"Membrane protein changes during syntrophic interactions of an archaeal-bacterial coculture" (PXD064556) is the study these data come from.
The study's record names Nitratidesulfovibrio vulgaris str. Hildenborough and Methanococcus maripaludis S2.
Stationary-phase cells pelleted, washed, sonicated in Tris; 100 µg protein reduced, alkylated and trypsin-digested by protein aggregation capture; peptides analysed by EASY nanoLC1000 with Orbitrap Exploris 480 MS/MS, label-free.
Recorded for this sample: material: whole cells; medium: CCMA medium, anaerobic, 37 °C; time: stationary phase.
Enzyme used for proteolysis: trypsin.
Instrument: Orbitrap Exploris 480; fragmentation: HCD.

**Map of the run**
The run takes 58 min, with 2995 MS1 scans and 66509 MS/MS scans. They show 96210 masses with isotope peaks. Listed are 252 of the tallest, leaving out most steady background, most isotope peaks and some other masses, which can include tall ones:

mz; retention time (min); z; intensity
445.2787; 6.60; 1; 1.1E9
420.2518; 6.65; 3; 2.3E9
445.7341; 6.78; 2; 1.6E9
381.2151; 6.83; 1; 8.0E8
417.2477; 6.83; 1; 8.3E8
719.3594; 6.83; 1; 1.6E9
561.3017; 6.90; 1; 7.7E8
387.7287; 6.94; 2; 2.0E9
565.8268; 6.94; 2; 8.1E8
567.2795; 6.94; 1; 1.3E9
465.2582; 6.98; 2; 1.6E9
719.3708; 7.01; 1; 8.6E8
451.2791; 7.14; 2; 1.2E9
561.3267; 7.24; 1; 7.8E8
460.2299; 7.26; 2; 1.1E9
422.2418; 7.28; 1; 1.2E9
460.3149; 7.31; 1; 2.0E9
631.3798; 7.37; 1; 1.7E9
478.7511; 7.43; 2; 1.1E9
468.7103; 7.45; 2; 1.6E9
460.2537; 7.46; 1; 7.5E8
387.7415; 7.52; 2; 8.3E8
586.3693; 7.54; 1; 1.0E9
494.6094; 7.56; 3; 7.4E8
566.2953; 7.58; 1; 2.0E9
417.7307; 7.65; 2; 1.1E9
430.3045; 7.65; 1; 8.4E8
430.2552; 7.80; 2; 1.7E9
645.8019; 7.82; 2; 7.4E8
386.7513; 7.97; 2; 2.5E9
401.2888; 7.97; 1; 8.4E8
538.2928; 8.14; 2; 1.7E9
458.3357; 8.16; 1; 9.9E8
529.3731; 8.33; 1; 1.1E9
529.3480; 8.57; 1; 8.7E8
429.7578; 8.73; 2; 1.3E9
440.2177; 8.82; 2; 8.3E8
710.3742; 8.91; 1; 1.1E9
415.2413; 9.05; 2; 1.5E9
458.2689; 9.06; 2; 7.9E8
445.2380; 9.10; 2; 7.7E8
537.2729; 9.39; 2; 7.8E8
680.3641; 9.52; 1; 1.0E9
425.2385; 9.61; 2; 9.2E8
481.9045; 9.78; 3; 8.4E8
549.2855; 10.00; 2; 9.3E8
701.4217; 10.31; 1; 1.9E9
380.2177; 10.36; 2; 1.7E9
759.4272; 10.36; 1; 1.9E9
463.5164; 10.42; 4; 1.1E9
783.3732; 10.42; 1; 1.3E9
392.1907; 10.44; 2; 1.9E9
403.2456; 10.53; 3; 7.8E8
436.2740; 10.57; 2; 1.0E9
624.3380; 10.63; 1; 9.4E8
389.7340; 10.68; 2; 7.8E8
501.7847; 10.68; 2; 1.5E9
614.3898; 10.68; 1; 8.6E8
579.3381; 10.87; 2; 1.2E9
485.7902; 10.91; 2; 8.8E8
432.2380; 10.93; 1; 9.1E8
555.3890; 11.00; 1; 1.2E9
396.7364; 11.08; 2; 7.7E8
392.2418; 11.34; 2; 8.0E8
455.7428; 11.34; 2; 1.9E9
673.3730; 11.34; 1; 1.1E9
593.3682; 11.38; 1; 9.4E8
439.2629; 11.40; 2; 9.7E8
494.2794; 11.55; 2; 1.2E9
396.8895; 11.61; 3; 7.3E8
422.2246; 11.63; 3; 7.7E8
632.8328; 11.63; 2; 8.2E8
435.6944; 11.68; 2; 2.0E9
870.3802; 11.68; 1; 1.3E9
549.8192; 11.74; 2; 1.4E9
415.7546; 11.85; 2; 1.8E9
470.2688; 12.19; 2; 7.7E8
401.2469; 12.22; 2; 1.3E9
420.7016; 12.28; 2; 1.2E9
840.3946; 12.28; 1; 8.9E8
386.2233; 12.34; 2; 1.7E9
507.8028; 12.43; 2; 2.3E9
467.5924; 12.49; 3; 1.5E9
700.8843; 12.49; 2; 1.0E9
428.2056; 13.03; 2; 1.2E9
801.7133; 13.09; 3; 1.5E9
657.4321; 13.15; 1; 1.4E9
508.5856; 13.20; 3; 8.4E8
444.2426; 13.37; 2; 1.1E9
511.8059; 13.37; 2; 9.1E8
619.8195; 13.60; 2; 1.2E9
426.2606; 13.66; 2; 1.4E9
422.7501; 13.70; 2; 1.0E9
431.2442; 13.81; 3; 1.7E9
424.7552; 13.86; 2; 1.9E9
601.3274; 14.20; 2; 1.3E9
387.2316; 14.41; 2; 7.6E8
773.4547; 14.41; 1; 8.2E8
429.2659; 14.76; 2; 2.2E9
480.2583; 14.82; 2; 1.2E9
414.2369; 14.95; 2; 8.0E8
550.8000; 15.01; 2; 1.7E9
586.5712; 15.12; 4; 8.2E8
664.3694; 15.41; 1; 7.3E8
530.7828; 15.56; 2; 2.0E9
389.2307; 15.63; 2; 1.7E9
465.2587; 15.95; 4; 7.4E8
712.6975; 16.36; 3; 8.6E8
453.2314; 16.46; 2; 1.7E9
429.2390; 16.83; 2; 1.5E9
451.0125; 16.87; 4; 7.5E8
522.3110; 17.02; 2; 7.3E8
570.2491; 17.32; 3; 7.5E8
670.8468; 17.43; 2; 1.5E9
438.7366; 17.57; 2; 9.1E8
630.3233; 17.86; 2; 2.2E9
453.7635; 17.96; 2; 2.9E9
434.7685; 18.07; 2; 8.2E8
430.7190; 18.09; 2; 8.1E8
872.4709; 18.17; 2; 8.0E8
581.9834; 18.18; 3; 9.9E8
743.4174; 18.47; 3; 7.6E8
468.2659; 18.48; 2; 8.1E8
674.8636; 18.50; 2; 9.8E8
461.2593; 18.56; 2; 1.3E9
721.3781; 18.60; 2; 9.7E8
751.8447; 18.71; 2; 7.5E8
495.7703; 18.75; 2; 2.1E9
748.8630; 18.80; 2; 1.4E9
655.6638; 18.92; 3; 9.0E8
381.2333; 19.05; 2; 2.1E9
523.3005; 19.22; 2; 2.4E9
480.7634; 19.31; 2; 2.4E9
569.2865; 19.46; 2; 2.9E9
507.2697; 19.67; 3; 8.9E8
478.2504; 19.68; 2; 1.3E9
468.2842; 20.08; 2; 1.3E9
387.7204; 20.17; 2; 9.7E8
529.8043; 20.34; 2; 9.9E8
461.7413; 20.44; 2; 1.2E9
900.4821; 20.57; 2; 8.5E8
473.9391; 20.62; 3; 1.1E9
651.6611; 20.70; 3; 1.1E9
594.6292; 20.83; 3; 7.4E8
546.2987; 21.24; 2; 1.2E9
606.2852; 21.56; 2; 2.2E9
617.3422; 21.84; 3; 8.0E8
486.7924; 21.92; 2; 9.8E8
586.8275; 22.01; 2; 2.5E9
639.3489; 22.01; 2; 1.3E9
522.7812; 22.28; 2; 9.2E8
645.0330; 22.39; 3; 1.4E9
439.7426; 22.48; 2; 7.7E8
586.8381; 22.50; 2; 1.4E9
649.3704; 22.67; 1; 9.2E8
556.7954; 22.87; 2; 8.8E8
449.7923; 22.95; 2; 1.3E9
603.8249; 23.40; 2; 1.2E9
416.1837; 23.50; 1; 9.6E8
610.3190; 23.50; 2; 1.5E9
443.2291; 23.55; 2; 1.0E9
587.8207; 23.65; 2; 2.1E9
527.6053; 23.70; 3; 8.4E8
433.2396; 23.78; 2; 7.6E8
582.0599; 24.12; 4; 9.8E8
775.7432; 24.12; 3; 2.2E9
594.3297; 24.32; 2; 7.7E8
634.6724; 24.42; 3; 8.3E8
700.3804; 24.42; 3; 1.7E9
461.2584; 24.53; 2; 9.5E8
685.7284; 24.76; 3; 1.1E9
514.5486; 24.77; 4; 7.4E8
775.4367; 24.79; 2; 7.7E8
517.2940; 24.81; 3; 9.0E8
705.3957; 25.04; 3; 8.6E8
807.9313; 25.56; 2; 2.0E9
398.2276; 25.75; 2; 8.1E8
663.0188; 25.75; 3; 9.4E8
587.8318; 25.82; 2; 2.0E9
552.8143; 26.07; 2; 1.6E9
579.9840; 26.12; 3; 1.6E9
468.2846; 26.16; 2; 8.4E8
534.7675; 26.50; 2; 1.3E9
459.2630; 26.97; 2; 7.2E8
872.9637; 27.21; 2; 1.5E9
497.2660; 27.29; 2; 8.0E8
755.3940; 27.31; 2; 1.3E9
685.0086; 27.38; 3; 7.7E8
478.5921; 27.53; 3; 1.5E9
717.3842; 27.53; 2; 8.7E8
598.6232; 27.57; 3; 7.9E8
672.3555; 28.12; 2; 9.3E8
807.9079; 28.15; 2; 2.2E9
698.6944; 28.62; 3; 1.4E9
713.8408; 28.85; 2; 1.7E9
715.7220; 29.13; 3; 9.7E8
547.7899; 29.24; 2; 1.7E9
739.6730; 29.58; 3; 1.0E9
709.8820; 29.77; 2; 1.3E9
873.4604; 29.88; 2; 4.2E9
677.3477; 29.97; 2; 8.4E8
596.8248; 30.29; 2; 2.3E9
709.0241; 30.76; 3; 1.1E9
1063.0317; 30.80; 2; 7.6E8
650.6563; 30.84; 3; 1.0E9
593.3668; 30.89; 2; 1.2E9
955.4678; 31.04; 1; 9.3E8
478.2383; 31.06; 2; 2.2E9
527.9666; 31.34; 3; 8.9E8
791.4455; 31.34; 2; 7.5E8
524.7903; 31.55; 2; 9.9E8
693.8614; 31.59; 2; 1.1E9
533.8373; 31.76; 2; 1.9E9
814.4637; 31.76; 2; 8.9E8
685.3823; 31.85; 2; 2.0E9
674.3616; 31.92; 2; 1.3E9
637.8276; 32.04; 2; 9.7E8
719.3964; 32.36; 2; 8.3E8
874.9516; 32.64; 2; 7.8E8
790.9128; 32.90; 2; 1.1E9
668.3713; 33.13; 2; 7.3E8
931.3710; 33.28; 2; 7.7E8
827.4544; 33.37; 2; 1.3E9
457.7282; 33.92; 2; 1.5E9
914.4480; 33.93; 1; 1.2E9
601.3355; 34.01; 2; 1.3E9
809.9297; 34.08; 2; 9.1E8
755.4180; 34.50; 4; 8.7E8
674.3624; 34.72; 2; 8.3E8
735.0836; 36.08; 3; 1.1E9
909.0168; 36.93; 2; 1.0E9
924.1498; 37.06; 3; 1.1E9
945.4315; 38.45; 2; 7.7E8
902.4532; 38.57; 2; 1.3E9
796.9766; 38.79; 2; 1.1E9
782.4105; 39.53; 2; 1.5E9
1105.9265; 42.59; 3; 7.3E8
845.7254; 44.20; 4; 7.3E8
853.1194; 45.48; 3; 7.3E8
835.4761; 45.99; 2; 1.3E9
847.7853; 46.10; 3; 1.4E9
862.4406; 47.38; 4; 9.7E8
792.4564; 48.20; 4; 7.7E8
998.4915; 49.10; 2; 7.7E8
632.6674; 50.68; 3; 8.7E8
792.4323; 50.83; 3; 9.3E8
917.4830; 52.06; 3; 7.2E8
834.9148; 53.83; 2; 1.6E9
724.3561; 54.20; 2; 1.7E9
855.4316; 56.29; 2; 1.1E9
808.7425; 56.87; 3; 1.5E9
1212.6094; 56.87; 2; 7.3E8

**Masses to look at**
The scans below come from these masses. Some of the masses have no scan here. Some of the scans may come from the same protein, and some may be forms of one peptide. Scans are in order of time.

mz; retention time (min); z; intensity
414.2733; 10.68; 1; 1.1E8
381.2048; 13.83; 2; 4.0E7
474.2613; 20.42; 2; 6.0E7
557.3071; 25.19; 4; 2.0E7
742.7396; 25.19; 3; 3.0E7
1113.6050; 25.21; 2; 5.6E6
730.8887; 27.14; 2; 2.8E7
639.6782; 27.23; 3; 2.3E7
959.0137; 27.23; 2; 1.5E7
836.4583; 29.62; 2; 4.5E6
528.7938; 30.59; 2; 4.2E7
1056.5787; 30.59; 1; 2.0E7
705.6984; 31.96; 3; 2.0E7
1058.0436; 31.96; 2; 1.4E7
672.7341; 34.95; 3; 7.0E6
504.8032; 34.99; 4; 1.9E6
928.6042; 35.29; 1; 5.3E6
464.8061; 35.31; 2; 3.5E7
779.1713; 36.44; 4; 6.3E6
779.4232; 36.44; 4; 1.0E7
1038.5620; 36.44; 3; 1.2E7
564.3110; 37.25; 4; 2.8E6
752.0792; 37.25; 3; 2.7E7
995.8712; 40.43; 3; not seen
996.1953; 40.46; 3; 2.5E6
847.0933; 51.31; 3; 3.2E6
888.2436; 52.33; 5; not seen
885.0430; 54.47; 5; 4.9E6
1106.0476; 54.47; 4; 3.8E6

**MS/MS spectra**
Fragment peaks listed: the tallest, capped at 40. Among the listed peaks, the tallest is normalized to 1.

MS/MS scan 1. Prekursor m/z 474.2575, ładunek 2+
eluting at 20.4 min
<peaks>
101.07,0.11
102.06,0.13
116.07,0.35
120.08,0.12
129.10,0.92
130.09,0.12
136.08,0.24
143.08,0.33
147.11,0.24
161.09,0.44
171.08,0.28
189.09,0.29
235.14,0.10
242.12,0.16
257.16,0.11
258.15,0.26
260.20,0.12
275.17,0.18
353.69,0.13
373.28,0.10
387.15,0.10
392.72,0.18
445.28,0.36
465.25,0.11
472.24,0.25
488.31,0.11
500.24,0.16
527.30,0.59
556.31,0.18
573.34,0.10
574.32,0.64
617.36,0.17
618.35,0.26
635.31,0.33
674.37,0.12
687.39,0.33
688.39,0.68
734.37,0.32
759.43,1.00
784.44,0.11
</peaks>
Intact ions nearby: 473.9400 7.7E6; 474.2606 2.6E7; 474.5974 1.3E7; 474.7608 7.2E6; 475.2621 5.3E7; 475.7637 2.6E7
Interpreted peaks: 102.06 [immonium E]; 129.10 [y_1-H2O]; 130.09 [y_1-NH3]; 147.11 [y_1]; 161.09 [a_2]; 171.08 [b_2-H2O]; 189.09 [b_2]; 242.12 [b_3-H2O]; 260.20 [y_2]; 373.28 [y_3]; 387.15 [AAED internal]; 465.25 [parent-H2O++]; 488.31 [y_4]; 617.36 [y_5]; 688.39 [y_6]; 759.43 [y_7]
Leading candidate: STAAEDLLK [secure]

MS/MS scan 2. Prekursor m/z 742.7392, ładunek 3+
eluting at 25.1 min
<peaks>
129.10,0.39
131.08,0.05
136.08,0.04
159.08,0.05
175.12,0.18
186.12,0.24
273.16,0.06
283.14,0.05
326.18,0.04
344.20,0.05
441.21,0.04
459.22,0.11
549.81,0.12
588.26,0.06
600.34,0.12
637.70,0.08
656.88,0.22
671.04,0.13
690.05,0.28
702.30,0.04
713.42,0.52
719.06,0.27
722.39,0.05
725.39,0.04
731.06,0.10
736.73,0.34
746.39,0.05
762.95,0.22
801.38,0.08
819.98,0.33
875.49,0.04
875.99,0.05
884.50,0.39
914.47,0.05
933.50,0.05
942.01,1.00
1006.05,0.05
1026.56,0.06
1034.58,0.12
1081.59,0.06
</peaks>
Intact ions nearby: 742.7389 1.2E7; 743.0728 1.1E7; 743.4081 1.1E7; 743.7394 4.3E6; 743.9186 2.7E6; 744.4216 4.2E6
Interpreted peaks: 131.08 [a_2]; 159.08 [b_2]; 175.12 [y_1]; 186.12 [GK internal]; 273.16 [SGK internal]; 326.18 [b_4-H2O]; 344.20 [b_4]; 441.21 [b_5-H2O]; 459.22 [b_5]; 549.81 [y_9++]; 588.26 [b_6]; 600.34 [y_10++]; 656.88 [y_11++]; 671.04 [y_17+++]; 690.05 [y_18+++]; 702.30 [b_7]; 713.42 [y_12++]; 719.06 [y_19+++]; 736.73 [parent-H2O+++]; 746.39 [y_6]; 762.95 [y_13++]; 801.38 [b_8]; 819.98 [y_14++]; 875.49 [y_15-H2O++]; 875.99 [y_15-NH3++]; 884.50 [y_15++]; 914.47 [b_9]; 933.50 [y_16-NH3++]; 942.01 [y_16++]; 1006.05 [y_17++]; 1026.56 [b_19++]; 1034.58 [y_18++]; 1081.59 [y_9-NH3]
Leading candidate: ASGKDENVILTPVRPMTLER [secure]

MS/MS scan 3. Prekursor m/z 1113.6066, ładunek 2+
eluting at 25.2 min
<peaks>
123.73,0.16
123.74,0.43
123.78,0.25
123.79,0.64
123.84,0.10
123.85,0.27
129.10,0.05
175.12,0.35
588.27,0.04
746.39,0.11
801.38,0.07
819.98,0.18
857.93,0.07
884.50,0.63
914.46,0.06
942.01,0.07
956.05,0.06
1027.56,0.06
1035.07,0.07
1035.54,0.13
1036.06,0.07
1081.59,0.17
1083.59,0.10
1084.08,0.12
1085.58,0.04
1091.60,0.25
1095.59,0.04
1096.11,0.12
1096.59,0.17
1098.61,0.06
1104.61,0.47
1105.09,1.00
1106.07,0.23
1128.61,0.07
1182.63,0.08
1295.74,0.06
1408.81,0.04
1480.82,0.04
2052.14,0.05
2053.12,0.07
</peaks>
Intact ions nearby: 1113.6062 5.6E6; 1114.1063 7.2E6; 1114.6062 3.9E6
Same neutral mass as scan 2, at another charge and at about the same time. Recurring here: scan 2's b_6, b_8, b_9, y_1, y_6, y_14++, y_15++ and y_16++.
Interpreted peaks: 175.12 [y_1]; 588.27 [b_6]; 746.39 [y_6]; 801.38 [b_8]; 819.98 [y_14++]; 884.50 [y_15++]; 914.46 [b_9]; 942.01 [y_16++]; 1027.56 [b_10]; 1081.59 [y_9-NH3]; 1098.61 [y_9]; 1104.61 [parent-H2O++]; 1105.09 [parent-NH3++]; 1128.61 [b_11]; 1182.63 [y_10-NH3]; 1295.74 [y_11-NH3]; 1408.81 [y_12-NH3]; 1480.82 [b_14]
Leading candidate: ASGKDENVILTPVRPMTLER [probable]

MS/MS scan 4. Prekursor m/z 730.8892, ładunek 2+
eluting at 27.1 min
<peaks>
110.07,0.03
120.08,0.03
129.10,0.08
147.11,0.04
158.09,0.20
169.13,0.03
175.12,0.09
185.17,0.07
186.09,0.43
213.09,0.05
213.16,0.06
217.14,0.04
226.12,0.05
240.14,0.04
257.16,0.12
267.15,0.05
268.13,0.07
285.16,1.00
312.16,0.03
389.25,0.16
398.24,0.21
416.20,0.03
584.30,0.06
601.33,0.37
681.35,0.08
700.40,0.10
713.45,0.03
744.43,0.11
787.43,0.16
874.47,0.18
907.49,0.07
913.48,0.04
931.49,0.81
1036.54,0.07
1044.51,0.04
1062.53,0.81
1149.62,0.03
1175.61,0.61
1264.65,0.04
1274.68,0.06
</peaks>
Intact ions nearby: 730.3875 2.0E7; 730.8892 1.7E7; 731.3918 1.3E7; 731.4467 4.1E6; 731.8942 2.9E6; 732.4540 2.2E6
Interpreted peaks: 158.09 [a_2]; 175.12 [y_1]; 185.17 [VI-CO internal]; 186.09 [b_2]; 213.09 [PD internal]; 213.16 [VI internal]; 257.16 [a_3]; 267.15 [b_3-H2O]; 268.13 [b_3-NH3]; 285.16 [b_3]; 312.16 [VPD internal]; 389.25 [y_3]; 398.24 [b_4]; 601.33 [y_5]; 700.40 [y_6]; 787.43 [y_7]; 874.47 [y_8]; 913.48 [y_9-H2O]; 931.49 [y_9]; 1044.51 [y_10-H2O]; 1062.53 [y_10]; 1175.61 [y_11]; 1274.68 [y_12]
Leading candidate: NAVIMGSSVPDTLR isolated at M+1 [probable]

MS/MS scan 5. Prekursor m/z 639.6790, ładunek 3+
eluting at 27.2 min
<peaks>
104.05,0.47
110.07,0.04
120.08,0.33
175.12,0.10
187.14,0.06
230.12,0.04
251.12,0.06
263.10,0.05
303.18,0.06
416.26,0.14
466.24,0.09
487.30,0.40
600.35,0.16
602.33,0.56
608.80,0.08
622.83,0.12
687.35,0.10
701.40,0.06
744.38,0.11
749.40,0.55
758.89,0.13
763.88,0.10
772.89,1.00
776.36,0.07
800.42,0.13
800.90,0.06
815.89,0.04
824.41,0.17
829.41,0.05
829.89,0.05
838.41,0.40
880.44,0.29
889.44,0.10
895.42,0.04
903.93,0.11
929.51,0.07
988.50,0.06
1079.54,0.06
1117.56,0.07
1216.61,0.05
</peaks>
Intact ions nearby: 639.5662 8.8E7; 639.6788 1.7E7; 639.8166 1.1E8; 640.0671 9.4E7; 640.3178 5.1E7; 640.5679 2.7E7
Interpreted peaks: 120.08 [immonium F]; 175.12 [y_1]; 600.35 [y_5]; 701.40 [y_6]; 776.36 [b_6]; 889.44 [b_7]; 929.51 [y_8]; 988.50 [b_8]; 1117.56 [b_9]; 1216.61 [b_10]
Leading candidate: FVREDELVEVTPQSIR [probable]
Probable second peptide in the scan: GATVHGHSLRLDENGMMFDALQR [z=4] - 230.12 [b_3]; 303.18 [y_2]; 416.26 [y_3]; 466.24 [b_5]; 487.30 [y_4]; 602.33 [y_5]; 749.40 [y_6]; 880.44 [y_7]

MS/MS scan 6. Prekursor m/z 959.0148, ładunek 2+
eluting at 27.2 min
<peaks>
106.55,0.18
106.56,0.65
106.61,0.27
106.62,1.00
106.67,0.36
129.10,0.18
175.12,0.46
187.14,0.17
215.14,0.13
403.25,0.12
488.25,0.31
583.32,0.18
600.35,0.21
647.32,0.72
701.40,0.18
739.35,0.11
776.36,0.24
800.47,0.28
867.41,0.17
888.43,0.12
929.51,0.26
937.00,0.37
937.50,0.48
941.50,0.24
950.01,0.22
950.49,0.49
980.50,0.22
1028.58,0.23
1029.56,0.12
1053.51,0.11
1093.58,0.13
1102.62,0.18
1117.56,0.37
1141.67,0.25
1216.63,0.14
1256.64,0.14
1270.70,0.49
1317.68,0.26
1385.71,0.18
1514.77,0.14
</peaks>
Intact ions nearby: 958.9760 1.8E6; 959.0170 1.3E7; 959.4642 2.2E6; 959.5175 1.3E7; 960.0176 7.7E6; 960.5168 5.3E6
The same neutral mass as scan 5, at another charge and at about the same time. Shared peaks include scan 5's b_6, b_9, b_10, y_1, y_5, y_6 and y_8.
Interpreted peaks: 175.12 [y_1]; 403.25 [b_3]; 583.32 [y_5-NH3]; 600.35 [y_5]; 647.32 [b_5]; 701.40 [y_6]; 776.36 [b_6]; 800.47 [y_7]; 929.51 [y_8]; 950.01 [parent-H2O++]; 950.49 [parent-NH3++]; 1028.58 [y_9]; 1117.56 [b_9]; 1141.67 [y_10]; 1216.63 [b_10]; 1270.70 [y_11]; 1317.68 [b_11]; 1514.77 [y_13]
Leading candidate: FVREDELVEVTPQSIR [secure]

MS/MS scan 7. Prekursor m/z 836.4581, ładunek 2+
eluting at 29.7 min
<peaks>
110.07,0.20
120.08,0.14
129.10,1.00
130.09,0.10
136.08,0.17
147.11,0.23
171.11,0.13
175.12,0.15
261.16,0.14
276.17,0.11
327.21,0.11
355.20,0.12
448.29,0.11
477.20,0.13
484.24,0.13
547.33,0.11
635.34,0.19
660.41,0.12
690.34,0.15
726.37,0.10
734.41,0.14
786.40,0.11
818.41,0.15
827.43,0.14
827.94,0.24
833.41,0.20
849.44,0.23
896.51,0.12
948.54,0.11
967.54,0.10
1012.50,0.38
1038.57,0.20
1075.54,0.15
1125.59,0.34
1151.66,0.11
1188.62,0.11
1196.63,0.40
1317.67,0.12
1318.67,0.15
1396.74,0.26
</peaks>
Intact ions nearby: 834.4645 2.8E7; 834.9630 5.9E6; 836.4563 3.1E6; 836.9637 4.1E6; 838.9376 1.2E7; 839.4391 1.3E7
Interpreted peaks: 120.08 [immonium F]; 129.10 [y_1-H2O]; 130.09 [y_1-NH3]; 136.08 [immonium Y]; 147.11 [y_1]; 276.17 [b_2]; 547.33 [b_5]; 635.34 [y_6]; 660.41 [b_6]; 734.41 [y_7]; 849.44 [y_8]; 1012.50 [y_9]; 1125.59 [y_10]; 1196.63 [y_11]; 1396.74 [y_13]
Leading candidate: KFSIALYDVSSSNLK [secure]

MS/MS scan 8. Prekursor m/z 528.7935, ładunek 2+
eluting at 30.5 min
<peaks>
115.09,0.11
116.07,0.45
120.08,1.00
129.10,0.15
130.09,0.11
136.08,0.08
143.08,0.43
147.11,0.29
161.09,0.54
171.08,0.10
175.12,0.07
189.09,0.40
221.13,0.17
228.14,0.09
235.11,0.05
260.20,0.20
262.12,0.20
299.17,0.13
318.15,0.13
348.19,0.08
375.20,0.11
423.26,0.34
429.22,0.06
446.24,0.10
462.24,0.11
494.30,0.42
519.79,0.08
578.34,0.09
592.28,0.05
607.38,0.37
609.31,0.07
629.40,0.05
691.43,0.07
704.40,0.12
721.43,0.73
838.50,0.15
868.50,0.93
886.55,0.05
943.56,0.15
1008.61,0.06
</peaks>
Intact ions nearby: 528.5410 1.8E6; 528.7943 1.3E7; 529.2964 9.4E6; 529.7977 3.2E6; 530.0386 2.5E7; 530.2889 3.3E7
Interpreted peaks: 120.08 [immonium F]; 129.10 [y_1-H2O]; 130.09 [y_1-NH3]; 136.08 [immonium Y]; 147.11 [y_1]; 161.09 [a_2]; 171.08 [b_2-H2O]; 189.09 [b_2]; 228.14 [NL internal]; 235.11 [AY internal]; 260.20 [y_2]; 262.12 [FN internal]; 299.17 [NLA internal]; 318.15 [b_3-H2O]; 348.19 [LAY internal]; 375.20 [FNL internal]; 423.26 [y_3]; 446.24 [FNLA internal]; 462.24 [NLAY internal]; 494.30 [y_4]; 519.79 [parent-H2O++]; 607.38 [y_5]; 704.40 [y_6-NH3]; 721.43 [y_6]; 868.50 [y_7]
Leading candidate: STFNLAYLK [secure]

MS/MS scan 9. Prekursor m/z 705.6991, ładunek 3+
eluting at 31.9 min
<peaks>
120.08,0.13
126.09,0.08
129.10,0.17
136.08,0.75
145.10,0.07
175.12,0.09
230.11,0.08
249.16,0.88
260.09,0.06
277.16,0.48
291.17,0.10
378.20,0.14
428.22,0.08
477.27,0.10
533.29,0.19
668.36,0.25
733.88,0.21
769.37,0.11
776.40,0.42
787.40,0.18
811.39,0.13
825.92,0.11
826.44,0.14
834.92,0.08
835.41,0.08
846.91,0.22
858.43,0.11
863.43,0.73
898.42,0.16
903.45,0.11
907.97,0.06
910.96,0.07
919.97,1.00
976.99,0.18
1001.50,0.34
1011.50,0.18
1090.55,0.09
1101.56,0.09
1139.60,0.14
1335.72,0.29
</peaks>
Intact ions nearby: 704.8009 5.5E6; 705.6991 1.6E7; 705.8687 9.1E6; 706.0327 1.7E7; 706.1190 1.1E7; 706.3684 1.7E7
Interpreted peaks: 129.10 [y_1-H2O]; 136.08 [immonium Y]; 249.16 [a_2]; 260.09 [GSD internal]; 277.16 [b_2]; 291.17 [y_3]; 378.20 [y_4]; 477.27 [y_5]; 668.36 [y_12++]; 733.88 [y_13++]; 769.37 [y_7]; 811.39 [b_14-NH3++]; 834.92 [y_15++]; 863.43 [y_16++]; 898.42 [y_8]; 910.96 [y_17-H2O++]; 919.97 [y_17++]; 1001.50 [y_18++]; 1011.50 [y_9]; 1139.60 [y_10]; 1335.72 [y_12]
Leading candidate: IYLGSDMPVKIEYEVSGSK [secure]

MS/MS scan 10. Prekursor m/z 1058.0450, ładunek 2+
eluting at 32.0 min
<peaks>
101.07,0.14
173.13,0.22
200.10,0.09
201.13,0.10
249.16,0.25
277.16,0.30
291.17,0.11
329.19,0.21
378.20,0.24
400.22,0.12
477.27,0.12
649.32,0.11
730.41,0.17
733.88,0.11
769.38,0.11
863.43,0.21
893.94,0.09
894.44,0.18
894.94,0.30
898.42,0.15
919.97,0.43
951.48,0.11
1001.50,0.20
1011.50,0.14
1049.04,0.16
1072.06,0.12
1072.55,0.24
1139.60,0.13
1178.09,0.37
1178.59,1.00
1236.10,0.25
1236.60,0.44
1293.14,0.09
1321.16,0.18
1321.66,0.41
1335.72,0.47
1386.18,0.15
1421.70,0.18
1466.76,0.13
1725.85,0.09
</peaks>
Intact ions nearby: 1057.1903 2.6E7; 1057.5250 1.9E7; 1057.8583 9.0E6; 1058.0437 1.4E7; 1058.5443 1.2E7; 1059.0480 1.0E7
Same neutral mass as scan 9, at another charge and at about the same time. Recurring here: scan 9's y_8, y_9, y_10, y_12, y_13++, y_16++, y_17++ and y_18++.
Interpreted peaks: 249.16 [a_2]; 277.16 [b_2]; 291.17 [y_3]; 378.20 [y_4]; 477.27 [y_5]; 649.32 [b_6]; 733.88 [y_13++]; 769.38 [y_7]; 863.43 [y_16++]; 898.42 [y_8]; 919.97 [y_17++]; 1001.50 [y_18++]; 1011.50 [y_9]; 1049.04 [parent-H2O++]; 1139.60 [y_10]; 1335.72 [y_12]; 1466.76 [y_13]; 1725.85 [y_16]
Leading candidate: IYLGSDMPVKIEYEVSGSK [secure]

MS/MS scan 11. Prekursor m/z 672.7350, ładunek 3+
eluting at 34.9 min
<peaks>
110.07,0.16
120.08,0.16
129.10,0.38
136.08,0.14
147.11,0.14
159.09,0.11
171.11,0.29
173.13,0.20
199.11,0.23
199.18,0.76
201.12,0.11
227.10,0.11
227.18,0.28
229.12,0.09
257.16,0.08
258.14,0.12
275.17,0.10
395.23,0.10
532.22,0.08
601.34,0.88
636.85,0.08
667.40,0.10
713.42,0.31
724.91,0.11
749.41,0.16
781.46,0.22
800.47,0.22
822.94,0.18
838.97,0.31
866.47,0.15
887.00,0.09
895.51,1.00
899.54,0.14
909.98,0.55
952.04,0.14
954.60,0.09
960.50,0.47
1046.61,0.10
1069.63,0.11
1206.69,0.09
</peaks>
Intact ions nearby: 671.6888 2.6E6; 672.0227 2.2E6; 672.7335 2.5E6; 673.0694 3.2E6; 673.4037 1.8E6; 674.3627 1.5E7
Interpreted peaks: 120.08 [immonium F]; 129.10 [y_1-H2O]; 147.11 [y_1]; 199.18 [a_2]; 227.18 [b_2]; 395.23 [y_3]; 667.40 [y_11++]; 724.91 [y_12++]; 781.46 [y_13++]; 838.97 [y_14++]; 887.00 [y_15-NH3++]; 895.51 [y_15++]; 952.04 [y_16++]
Leading candidate: LILDLDVEKNKLNITFK [secure]

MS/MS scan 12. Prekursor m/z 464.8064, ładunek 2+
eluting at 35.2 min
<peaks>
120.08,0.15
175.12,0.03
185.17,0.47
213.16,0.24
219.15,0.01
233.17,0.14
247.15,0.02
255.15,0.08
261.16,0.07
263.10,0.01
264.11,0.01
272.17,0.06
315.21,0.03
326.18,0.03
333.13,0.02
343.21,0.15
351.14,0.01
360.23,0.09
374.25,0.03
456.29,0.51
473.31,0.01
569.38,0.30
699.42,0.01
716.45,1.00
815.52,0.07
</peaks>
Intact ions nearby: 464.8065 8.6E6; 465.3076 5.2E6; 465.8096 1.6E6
Interpreted peaks: 120.08 [immonium F]; 175.12 [y_1]; 185.17 [a_2]; 213.16 [b_2]; 219.15 [VF-CO internal]; 233.17 [FL-CO internal]; 247.15 [VF internal]; 255.15 [y_2-NH3]; 261.16 [FL internal]; 272.17 [y_2]; 326.18 [y_3-NH3]; 343.21 [y_3]; 360.23 [b_3]; 374.25 [FLL internal]; 456.29 [y_4]; 473.31 [b_4]; 569.38 [y_5]; 699.42 [y_6-NH3]; 716.45 [y_6]; 815.52 [y_7]
Leading candidate: LVFLLAPR [secure]

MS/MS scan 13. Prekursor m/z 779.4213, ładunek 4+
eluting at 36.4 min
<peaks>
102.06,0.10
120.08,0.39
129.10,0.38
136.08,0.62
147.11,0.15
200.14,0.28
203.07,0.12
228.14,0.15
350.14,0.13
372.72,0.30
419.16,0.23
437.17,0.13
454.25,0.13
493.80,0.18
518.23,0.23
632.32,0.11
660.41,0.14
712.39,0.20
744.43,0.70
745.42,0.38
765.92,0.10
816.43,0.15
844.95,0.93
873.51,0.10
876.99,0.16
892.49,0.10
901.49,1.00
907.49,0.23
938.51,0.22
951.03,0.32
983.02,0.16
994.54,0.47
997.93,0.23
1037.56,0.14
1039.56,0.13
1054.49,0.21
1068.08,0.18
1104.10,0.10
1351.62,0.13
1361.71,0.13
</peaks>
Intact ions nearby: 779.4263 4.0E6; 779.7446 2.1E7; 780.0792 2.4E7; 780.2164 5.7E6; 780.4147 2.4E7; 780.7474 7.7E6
Interpreted peaks: 102.06 [immonium E]; 120.08 [immonium F]; 129.10 [y_1-H2O]; 136.08 [immonium Y]; 147.11 [y_1]; 372.72 [y_7++]; 454.25 [y_8++]; 660.41 [b_6]; 744.43 [y_7]; 876.99 [b_16++]; 907.49 [y_8]; 938.51 [b_8]; 983.02 [b_18++]; 1037.56 [b_9]; 1039.56 [b_19++]; 1104.10 [b_20++]; 1361.71 [y_12]
Leading candidate: KFSIALYDVSSSNLKVPDIEYPNSVSIK isolated at M+1 [probable]

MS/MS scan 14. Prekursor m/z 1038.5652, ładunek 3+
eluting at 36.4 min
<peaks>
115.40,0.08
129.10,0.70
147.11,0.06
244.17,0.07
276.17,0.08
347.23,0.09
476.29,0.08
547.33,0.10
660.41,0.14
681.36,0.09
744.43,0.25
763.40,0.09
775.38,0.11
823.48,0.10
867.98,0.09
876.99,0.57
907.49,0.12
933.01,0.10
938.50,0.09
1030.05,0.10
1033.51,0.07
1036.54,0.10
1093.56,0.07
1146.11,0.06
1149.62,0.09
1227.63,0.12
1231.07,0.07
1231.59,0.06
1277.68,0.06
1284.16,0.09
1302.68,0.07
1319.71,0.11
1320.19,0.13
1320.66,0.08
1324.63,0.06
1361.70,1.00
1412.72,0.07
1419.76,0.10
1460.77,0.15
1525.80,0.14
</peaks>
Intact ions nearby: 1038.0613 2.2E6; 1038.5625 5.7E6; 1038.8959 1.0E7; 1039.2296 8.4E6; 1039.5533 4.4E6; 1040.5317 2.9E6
Compared with scan 7, the neutral mass is about 1441.77 Da heavier. The peaks in common include that scan's b_2, b_5, b_6 and y_1.
Interpreted peaks: 129.10 [y_1-H2O]; 147.11 [y_1]; 276.17 [b_2]; 347.23 [y_3]; 476.29 [b_4]; 547.33 [b_5]; 660.41 [b_6]; 681.36 [y_12++]; 744.43 [y_7]; 763.40 [b_14++]; 823.48 [b_7]; 867.98 [b_16-H2O++]; 876.99 [b_16++]; 907.49 [y_8]; 938.50 [b_8]; 1030.05 [y_19-H2O++]; 1036.54 [y_9]; 1149.62 [y_10]; 1227.63 [y_22++]; 1284.16 [y_23++]; 1361.70 [y_12]; 1412.72 [b_13]; 1419.76 [y_26++]; 1460.77 [y_13]; 1525.80 [b_14]
Leading candidate: KFSIALYDVSSSNLKVPDIEYPNSVSIK [probable]

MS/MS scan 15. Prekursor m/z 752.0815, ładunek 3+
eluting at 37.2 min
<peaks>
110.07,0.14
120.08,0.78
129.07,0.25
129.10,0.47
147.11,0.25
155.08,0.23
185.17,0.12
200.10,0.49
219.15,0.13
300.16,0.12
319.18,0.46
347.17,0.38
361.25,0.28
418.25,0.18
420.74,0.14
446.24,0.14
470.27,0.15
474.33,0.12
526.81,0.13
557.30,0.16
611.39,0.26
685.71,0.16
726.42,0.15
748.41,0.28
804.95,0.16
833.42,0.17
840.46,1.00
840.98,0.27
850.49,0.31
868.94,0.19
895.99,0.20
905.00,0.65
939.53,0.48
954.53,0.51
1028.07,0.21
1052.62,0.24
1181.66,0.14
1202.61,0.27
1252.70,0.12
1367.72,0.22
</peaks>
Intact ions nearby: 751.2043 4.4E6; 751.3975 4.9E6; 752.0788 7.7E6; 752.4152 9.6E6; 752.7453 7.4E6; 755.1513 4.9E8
Interpreted peaks: 110.07 [immonium H]; 120.08 [immonium F]; 129.07 [b_2]; 129.10 [y_1-H2O]; 147.11 [y_1]; 200.10 [b_3]; 300.16 [VEA internal]; 319.18 [a_4]; 347.17 [b_4]; 361.25 [y_3]; 418.25 [a_5]; 420.74 [y_7++]; 446.24 [b_5]; 470.27 [y_8++]; 474.33 [y_4]; 526.81 [y_9++]; 611.39 [y_5]; 685.71 [y_18+++]; 726.42 [y_6]; 748.41 [y_13++]; 804.95 [y_14++]; 840.46 [y_7]; 895.99 [y_16-H2O++]; 905.00 [y_16++]; 939.53 [y_8]; 954.53 [y_17++]; 1028.07 [y_18++]; 1052.62 [y_9]; 1181.66 [y_10]; 1202.61 [b_12]; 1252.70 [y_11]; 1367.72 [y_12]
Leading candidate: AGAFVEALKDAELVNDHITLK [secure]

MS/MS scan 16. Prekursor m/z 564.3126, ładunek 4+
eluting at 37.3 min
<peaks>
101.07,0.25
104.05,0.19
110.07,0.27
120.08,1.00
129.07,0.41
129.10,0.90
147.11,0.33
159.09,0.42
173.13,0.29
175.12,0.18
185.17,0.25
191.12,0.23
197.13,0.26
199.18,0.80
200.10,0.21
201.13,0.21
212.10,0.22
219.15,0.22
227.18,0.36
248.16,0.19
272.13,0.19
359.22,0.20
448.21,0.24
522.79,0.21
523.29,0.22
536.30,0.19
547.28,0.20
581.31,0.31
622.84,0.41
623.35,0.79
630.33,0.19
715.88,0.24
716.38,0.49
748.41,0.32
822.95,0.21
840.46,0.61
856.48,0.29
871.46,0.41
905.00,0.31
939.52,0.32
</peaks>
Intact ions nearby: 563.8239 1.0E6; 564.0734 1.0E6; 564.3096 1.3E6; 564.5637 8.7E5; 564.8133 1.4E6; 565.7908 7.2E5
The same neutral mass as scan 15, in a different charge state and at about the same time. Shared peaks include that scan's b_2, b_3, y_1, y_7, y_13++ and y_16++.
Interpreted peaks: 101.07 [a_2]; 110.07 [immonium H]; 120.08 [immonium F]; 129.07 [b_2]; 129.10 [y_1-H2O]; 147.11 [y_1]; 200.10 [b_3]; 748.41 [y_13++]; 840.46 [y_7]; 905.00 [y_16++]
Leading candidate: AGAFVEALKDAELVNDHITLK [probable]

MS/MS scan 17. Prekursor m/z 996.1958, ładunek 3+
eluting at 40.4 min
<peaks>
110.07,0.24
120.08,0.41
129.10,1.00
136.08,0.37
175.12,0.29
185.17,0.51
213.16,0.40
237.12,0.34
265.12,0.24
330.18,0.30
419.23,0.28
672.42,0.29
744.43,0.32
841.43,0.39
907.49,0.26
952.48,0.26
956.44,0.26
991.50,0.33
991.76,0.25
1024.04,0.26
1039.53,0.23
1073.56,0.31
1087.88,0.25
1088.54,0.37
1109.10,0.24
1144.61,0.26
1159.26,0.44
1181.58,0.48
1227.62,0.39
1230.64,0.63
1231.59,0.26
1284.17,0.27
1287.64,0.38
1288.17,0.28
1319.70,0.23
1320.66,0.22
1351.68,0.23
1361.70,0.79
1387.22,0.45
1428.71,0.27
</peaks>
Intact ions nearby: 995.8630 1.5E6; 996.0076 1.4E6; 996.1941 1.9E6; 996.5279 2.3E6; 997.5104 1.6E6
Interpreted peaks: 120.08 [immonium F]; 129.10 [y_1-H2O]; 136.08 [immonium Y]; 330.18 [b_3-H2O]; 419.23 [b_4]; 744.43 [y_7]; 907.49 [y_8]; 1227.62 [y_22++]; 1284.17 [y_23++]; 1319.70 [y_24++]; 1361.70 [y_12]
Leading candidate: FSIALYDVSSSNLKVPDIEYPNSVSIK isolated at M+1 [uncertain]

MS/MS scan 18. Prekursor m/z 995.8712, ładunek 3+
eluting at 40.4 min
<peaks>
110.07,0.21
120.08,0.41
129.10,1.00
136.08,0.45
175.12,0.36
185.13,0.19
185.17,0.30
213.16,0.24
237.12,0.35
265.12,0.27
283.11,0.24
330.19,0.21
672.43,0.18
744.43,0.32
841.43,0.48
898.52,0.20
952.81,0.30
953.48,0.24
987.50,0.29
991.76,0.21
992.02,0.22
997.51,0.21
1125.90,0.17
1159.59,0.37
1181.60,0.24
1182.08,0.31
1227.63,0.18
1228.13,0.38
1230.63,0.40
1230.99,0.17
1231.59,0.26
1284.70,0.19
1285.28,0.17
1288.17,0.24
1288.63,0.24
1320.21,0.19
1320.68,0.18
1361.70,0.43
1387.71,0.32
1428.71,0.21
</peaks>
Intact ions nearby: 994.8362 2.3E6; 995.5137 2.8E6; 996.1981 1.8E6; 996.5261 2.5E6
Relative to scan 14, the neutral mass is about 128.08 Da lighter. Recurring here: scan 14's y_7, y_12 and y_22++.
Interpreted peaks: 120.08 [immonium F]; 129.10 [y_1-H2O]; 136.08 [immonium Y]; 330.19 [b_3-H2O]; 744.43 [y_7]; 1227.63 [y_22++]; 1228.13 [y_22++ 13C]; 1361.70 [y_12]
Leading candidate: FSIALYDVSSSNLKVPDIEYPNSVSIK [uncertain]

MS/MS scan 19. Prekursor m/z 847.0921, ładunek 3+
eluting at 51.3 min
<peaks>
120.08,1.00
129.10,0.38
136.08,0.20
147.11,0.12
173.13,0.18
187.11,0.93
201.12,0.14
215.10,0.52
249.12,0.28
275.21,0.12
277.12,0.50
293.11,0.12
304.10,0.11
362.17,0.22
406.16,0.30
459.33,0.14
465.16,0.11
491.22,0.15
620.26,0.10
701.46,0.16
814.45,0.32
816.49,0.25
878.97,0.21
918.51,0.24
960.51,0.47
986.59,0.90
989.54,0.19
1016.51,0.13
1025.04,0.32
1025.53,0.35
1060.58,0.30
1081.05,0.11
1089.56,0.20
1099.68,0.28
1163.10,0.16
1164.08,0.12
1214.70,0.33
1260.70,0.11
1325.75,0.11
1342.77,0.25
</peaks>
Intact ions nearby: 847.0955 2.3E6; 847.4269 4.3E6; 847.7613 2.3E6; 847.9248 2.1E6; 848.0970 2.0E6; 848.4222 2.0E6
Interpreted peaks: 120.08 [immonium F]; 129.10 [y_1-H2O]; 136.08 [immonium Y]; 147.11 [y_1]; 187.11 [a_2]; 215.10 [b_2]; 249.12 [FE-CO internal]; 275.21 [y_2]; 277.12 [FE internal]; 293.11 [EY internal]; 362.17 [b_3]; 406.16 [FEE internal]; 459.33 [y_4]; 465.16 [YEGD internal]; 491.22 [b_4]; 620.26 [b_5]; 701.46 [y_6]; 814.45 [y_15++]; 816.49 [y_7]; 878.97 [y_16++]; 960.51 [y_17++]; 986.59 [y_9]; 1016.51 [y_18-NH3++]; 1025.04 [y_18++]; 1089.56 [y_19++]; 1099.68 [y_10]; 1163.10 [y_20++]; 1214.70 [y_11]; 1325.75 [y_12-NH3]; 1342.77 [y_12]
Leading candidate: DVFEEYEGDIQDIGIDLEALKK [secure]

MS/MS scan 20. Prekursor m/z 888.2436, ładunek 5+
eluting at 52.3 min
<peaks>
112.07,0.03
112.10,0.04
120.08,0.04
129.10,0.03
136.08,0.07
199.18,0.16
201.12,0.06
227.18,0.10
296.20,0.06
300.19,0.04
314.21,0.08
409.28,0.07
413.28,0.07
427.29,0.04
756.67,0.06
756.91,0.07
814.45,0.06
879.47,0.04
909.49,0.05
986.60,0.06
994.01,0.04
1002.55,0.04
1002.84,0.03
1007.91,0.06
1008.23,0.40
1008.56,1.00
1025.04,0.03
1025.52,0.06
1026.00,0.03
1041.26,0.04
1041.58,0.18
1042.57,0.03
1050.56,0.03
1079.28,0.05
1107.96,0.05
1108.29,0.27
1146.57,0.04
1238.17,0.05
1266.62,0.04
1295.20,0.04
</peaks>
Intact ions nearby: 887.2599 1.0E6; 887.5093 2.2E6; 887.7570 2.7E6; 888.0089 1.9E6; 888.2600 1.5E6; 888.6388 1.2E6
Interpreted peaks: 120.08 [immonium F]; 129.10 [y_1-H2O]; 136.08 [immonium Y]; 814.45 [y_15++]; 986.60 [y_9]; 1025.04 [y_18++]; 1266.62 [b_13]
Leading candidate: ASAMDPSHVALVSMEM[+15.9949]PKDVFEEYEGDIQDIGIDLEALKK [outside chance] / ASAMDPSHVALVSM[+15.9949]EMPKDVFEEYEGDIQDIGIDLEALKK [outside chance] / ASAM[+15.9949]DPSHVALVSMEMPKDVFEEYEGDIQDIGIDLEALKK [outside chance]
These differ only in where the modification sits.

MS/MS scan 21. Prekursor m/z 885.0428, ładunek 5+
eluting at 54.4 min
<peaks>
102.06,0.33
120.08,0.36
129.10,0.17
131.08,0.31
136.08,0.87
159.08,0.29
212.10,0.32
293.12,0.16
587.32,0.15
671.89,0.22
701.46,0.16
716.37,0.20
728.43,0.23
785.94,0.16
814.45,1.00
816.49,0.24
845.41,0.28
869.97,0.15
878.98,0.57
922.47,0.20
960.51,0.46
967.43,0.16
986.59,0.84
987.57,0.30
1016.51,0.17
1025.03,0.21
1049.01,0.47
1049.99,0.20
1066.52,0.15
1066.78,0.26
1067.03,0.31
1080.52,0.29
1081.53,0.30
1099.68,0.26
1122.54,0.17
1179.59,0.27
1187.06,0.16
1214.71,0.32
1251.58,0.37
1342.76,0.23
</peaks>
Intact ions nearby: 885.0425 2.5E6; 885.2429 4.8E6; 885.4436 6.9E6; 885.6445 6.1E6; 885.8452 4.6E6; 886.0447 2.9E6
Relative to scan 19, the neutral mass is about 1881.92 Da heavier. Shared peaks include that scan's y_9, y_10, y_11, y_12, y_15++, y_16++, y_17++ and y_18++.
Interpreted peaks: 102.06 [immonium E]; 120.08 [immonium F]; 129.10 [y_1-H2O]; 131.08 [a_2]; 136.08 [immonium Y]; 159.08 [b_2]; 212.10 [b_3-H2O]; 293.12 [EY internal]; 587.32 [PKDVF internal]; 671.89 [y_12++]; 701.46 [y_6]; 716.37 [PKDVFE internal]; 728.43 [y_13++]; 785.94 [y_14++]; 814.45 [y_15++]; 816.49 [y_7]; 869.97 [y_16-H2O++]; 878.98 [y_16++]; 960.51 [y_17++]; 967.43 [b_10]; 986.59 [y_9]; 1016.51 [y_18-NH3++]; 1025.03 [y_18++]; 1049.01 [b_20++]; 1080.52 [b_11]; 1081.53 [y_28+++]; 1099.68 [y_10]; 1122.54 [b_21++]; 1179.59 [b_12]; 1187.06 [b_22++]; 1214.71 [y_11]; 1251.58 [b_23++]; 1342.76 [y_12]
Leading candidate: ASAMDPSHVALVSMEMPKDVFEEYEGDIQDIGIDLEALKK [probable]

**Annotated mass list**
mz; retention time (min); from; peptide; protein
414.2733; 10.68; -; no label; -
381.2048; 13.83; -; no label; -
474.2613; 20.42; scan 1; STAAEDLLK; pcn
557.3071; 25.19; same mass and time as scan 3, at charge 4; ASGKDENVILTPVRPMTLER; typA
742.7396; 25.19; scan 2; ASGKDENVILTPVRPMTLER; typA
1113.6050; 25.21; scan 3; ASGKDENVILTPVRPMTLER; typA
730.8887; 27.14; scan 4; NAVIMGSSVPDTLR isolated at M+1; -
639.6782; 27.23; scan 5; FVREDELVEVTPQSIR; typA
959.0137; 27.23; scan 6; FVREDELVEVTPQSIR; typA
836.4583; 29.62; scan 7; KFSIALYDVSSSNLK; pcn
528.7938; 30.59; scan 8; STFNLAYLK; pcn
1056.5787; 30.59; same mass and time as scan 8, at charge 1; STFNLAYLK; pcn
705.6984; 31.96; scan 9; IYLGSDMPVKIEYEVSGSK; pcn
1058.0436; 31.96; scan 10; IYLGSDMPVKIEYEVSGSK; pcn
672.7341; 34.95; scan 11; LILDLDVEKNKLNITFK; pcn
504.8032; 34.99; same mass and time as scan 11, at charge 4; LILDLDVEKNKLNITFK; pcn
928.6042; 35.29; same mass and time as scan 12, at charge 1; LVFLLAPR; pcn
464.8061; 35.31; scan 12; LVFLLAPR; pcn
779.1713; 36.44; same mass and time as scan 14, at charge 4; KFSIALYDVSSSNLKVPDIEYPNSVSIK; pcn
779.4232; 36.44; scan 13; KFSIALYDVSSSNLKVPDIEYPNSVSIK isolated at M+1; pcn
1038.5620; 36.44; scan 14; KFSIALYDVSSSNLKVPDIEYPNSVSIK; pcn
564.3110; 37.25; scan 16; AGAFVEALKDAELVNDHITLK; pcn
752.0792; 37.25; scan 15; AGAFVEALKDAELVNDHITLK; pcn
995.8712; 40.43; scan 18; FSIALYDVSSSNLKVPDIEYPNSVSIK (uncertain); pcn, if the peptide is right
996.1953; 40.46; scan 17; FSIALYDVSSSNLKVPDIEYPNSVSIK isolated at M+1 (uncertain); pcn, if the peptide is right
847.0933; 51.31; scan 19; DVFEEYEGDIQDIGIDLEALKK; pcn
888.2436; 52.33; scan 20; ASAMDPSHVALVSMEM[+15.9949]PKDVFEEYEGDIQDIGIDLEALKK (only a guess); pcn, if the peptide is right
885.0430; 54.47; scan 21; ASAMDPSHVALVSMEMPKDVFEEYEGDIQDIGIDLEALKK; pcn
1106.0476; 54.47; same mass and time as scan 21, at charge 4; ASAMDPSHVALVSMEMPKDVFEEYEGDIQDIGIDLEALKK; pcn

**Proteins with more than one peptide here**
- Scans 1, 7, 8, 9, 10, 11, 12, 13, 14, 15, 16, 19 and 21: 10 peptides of DNA polymerase sliding clamp (pcn, Q6LWJ8, Methanococcus maripaludis). These scans cover residues 36-75, 86-102, 108-156, 199-207 and 212-247 of its 250 residues. Scans 17, 18 and 20 may belong here too.
- Scans 2, 3, 5 and 6: 2 peptides of Large ribosomal subunit assembly factor BipA (typA, Q729W6, Nitratidesulfovibrio vulgaris). These scans cover residues 552-571 and 575-590 of its 613 residues.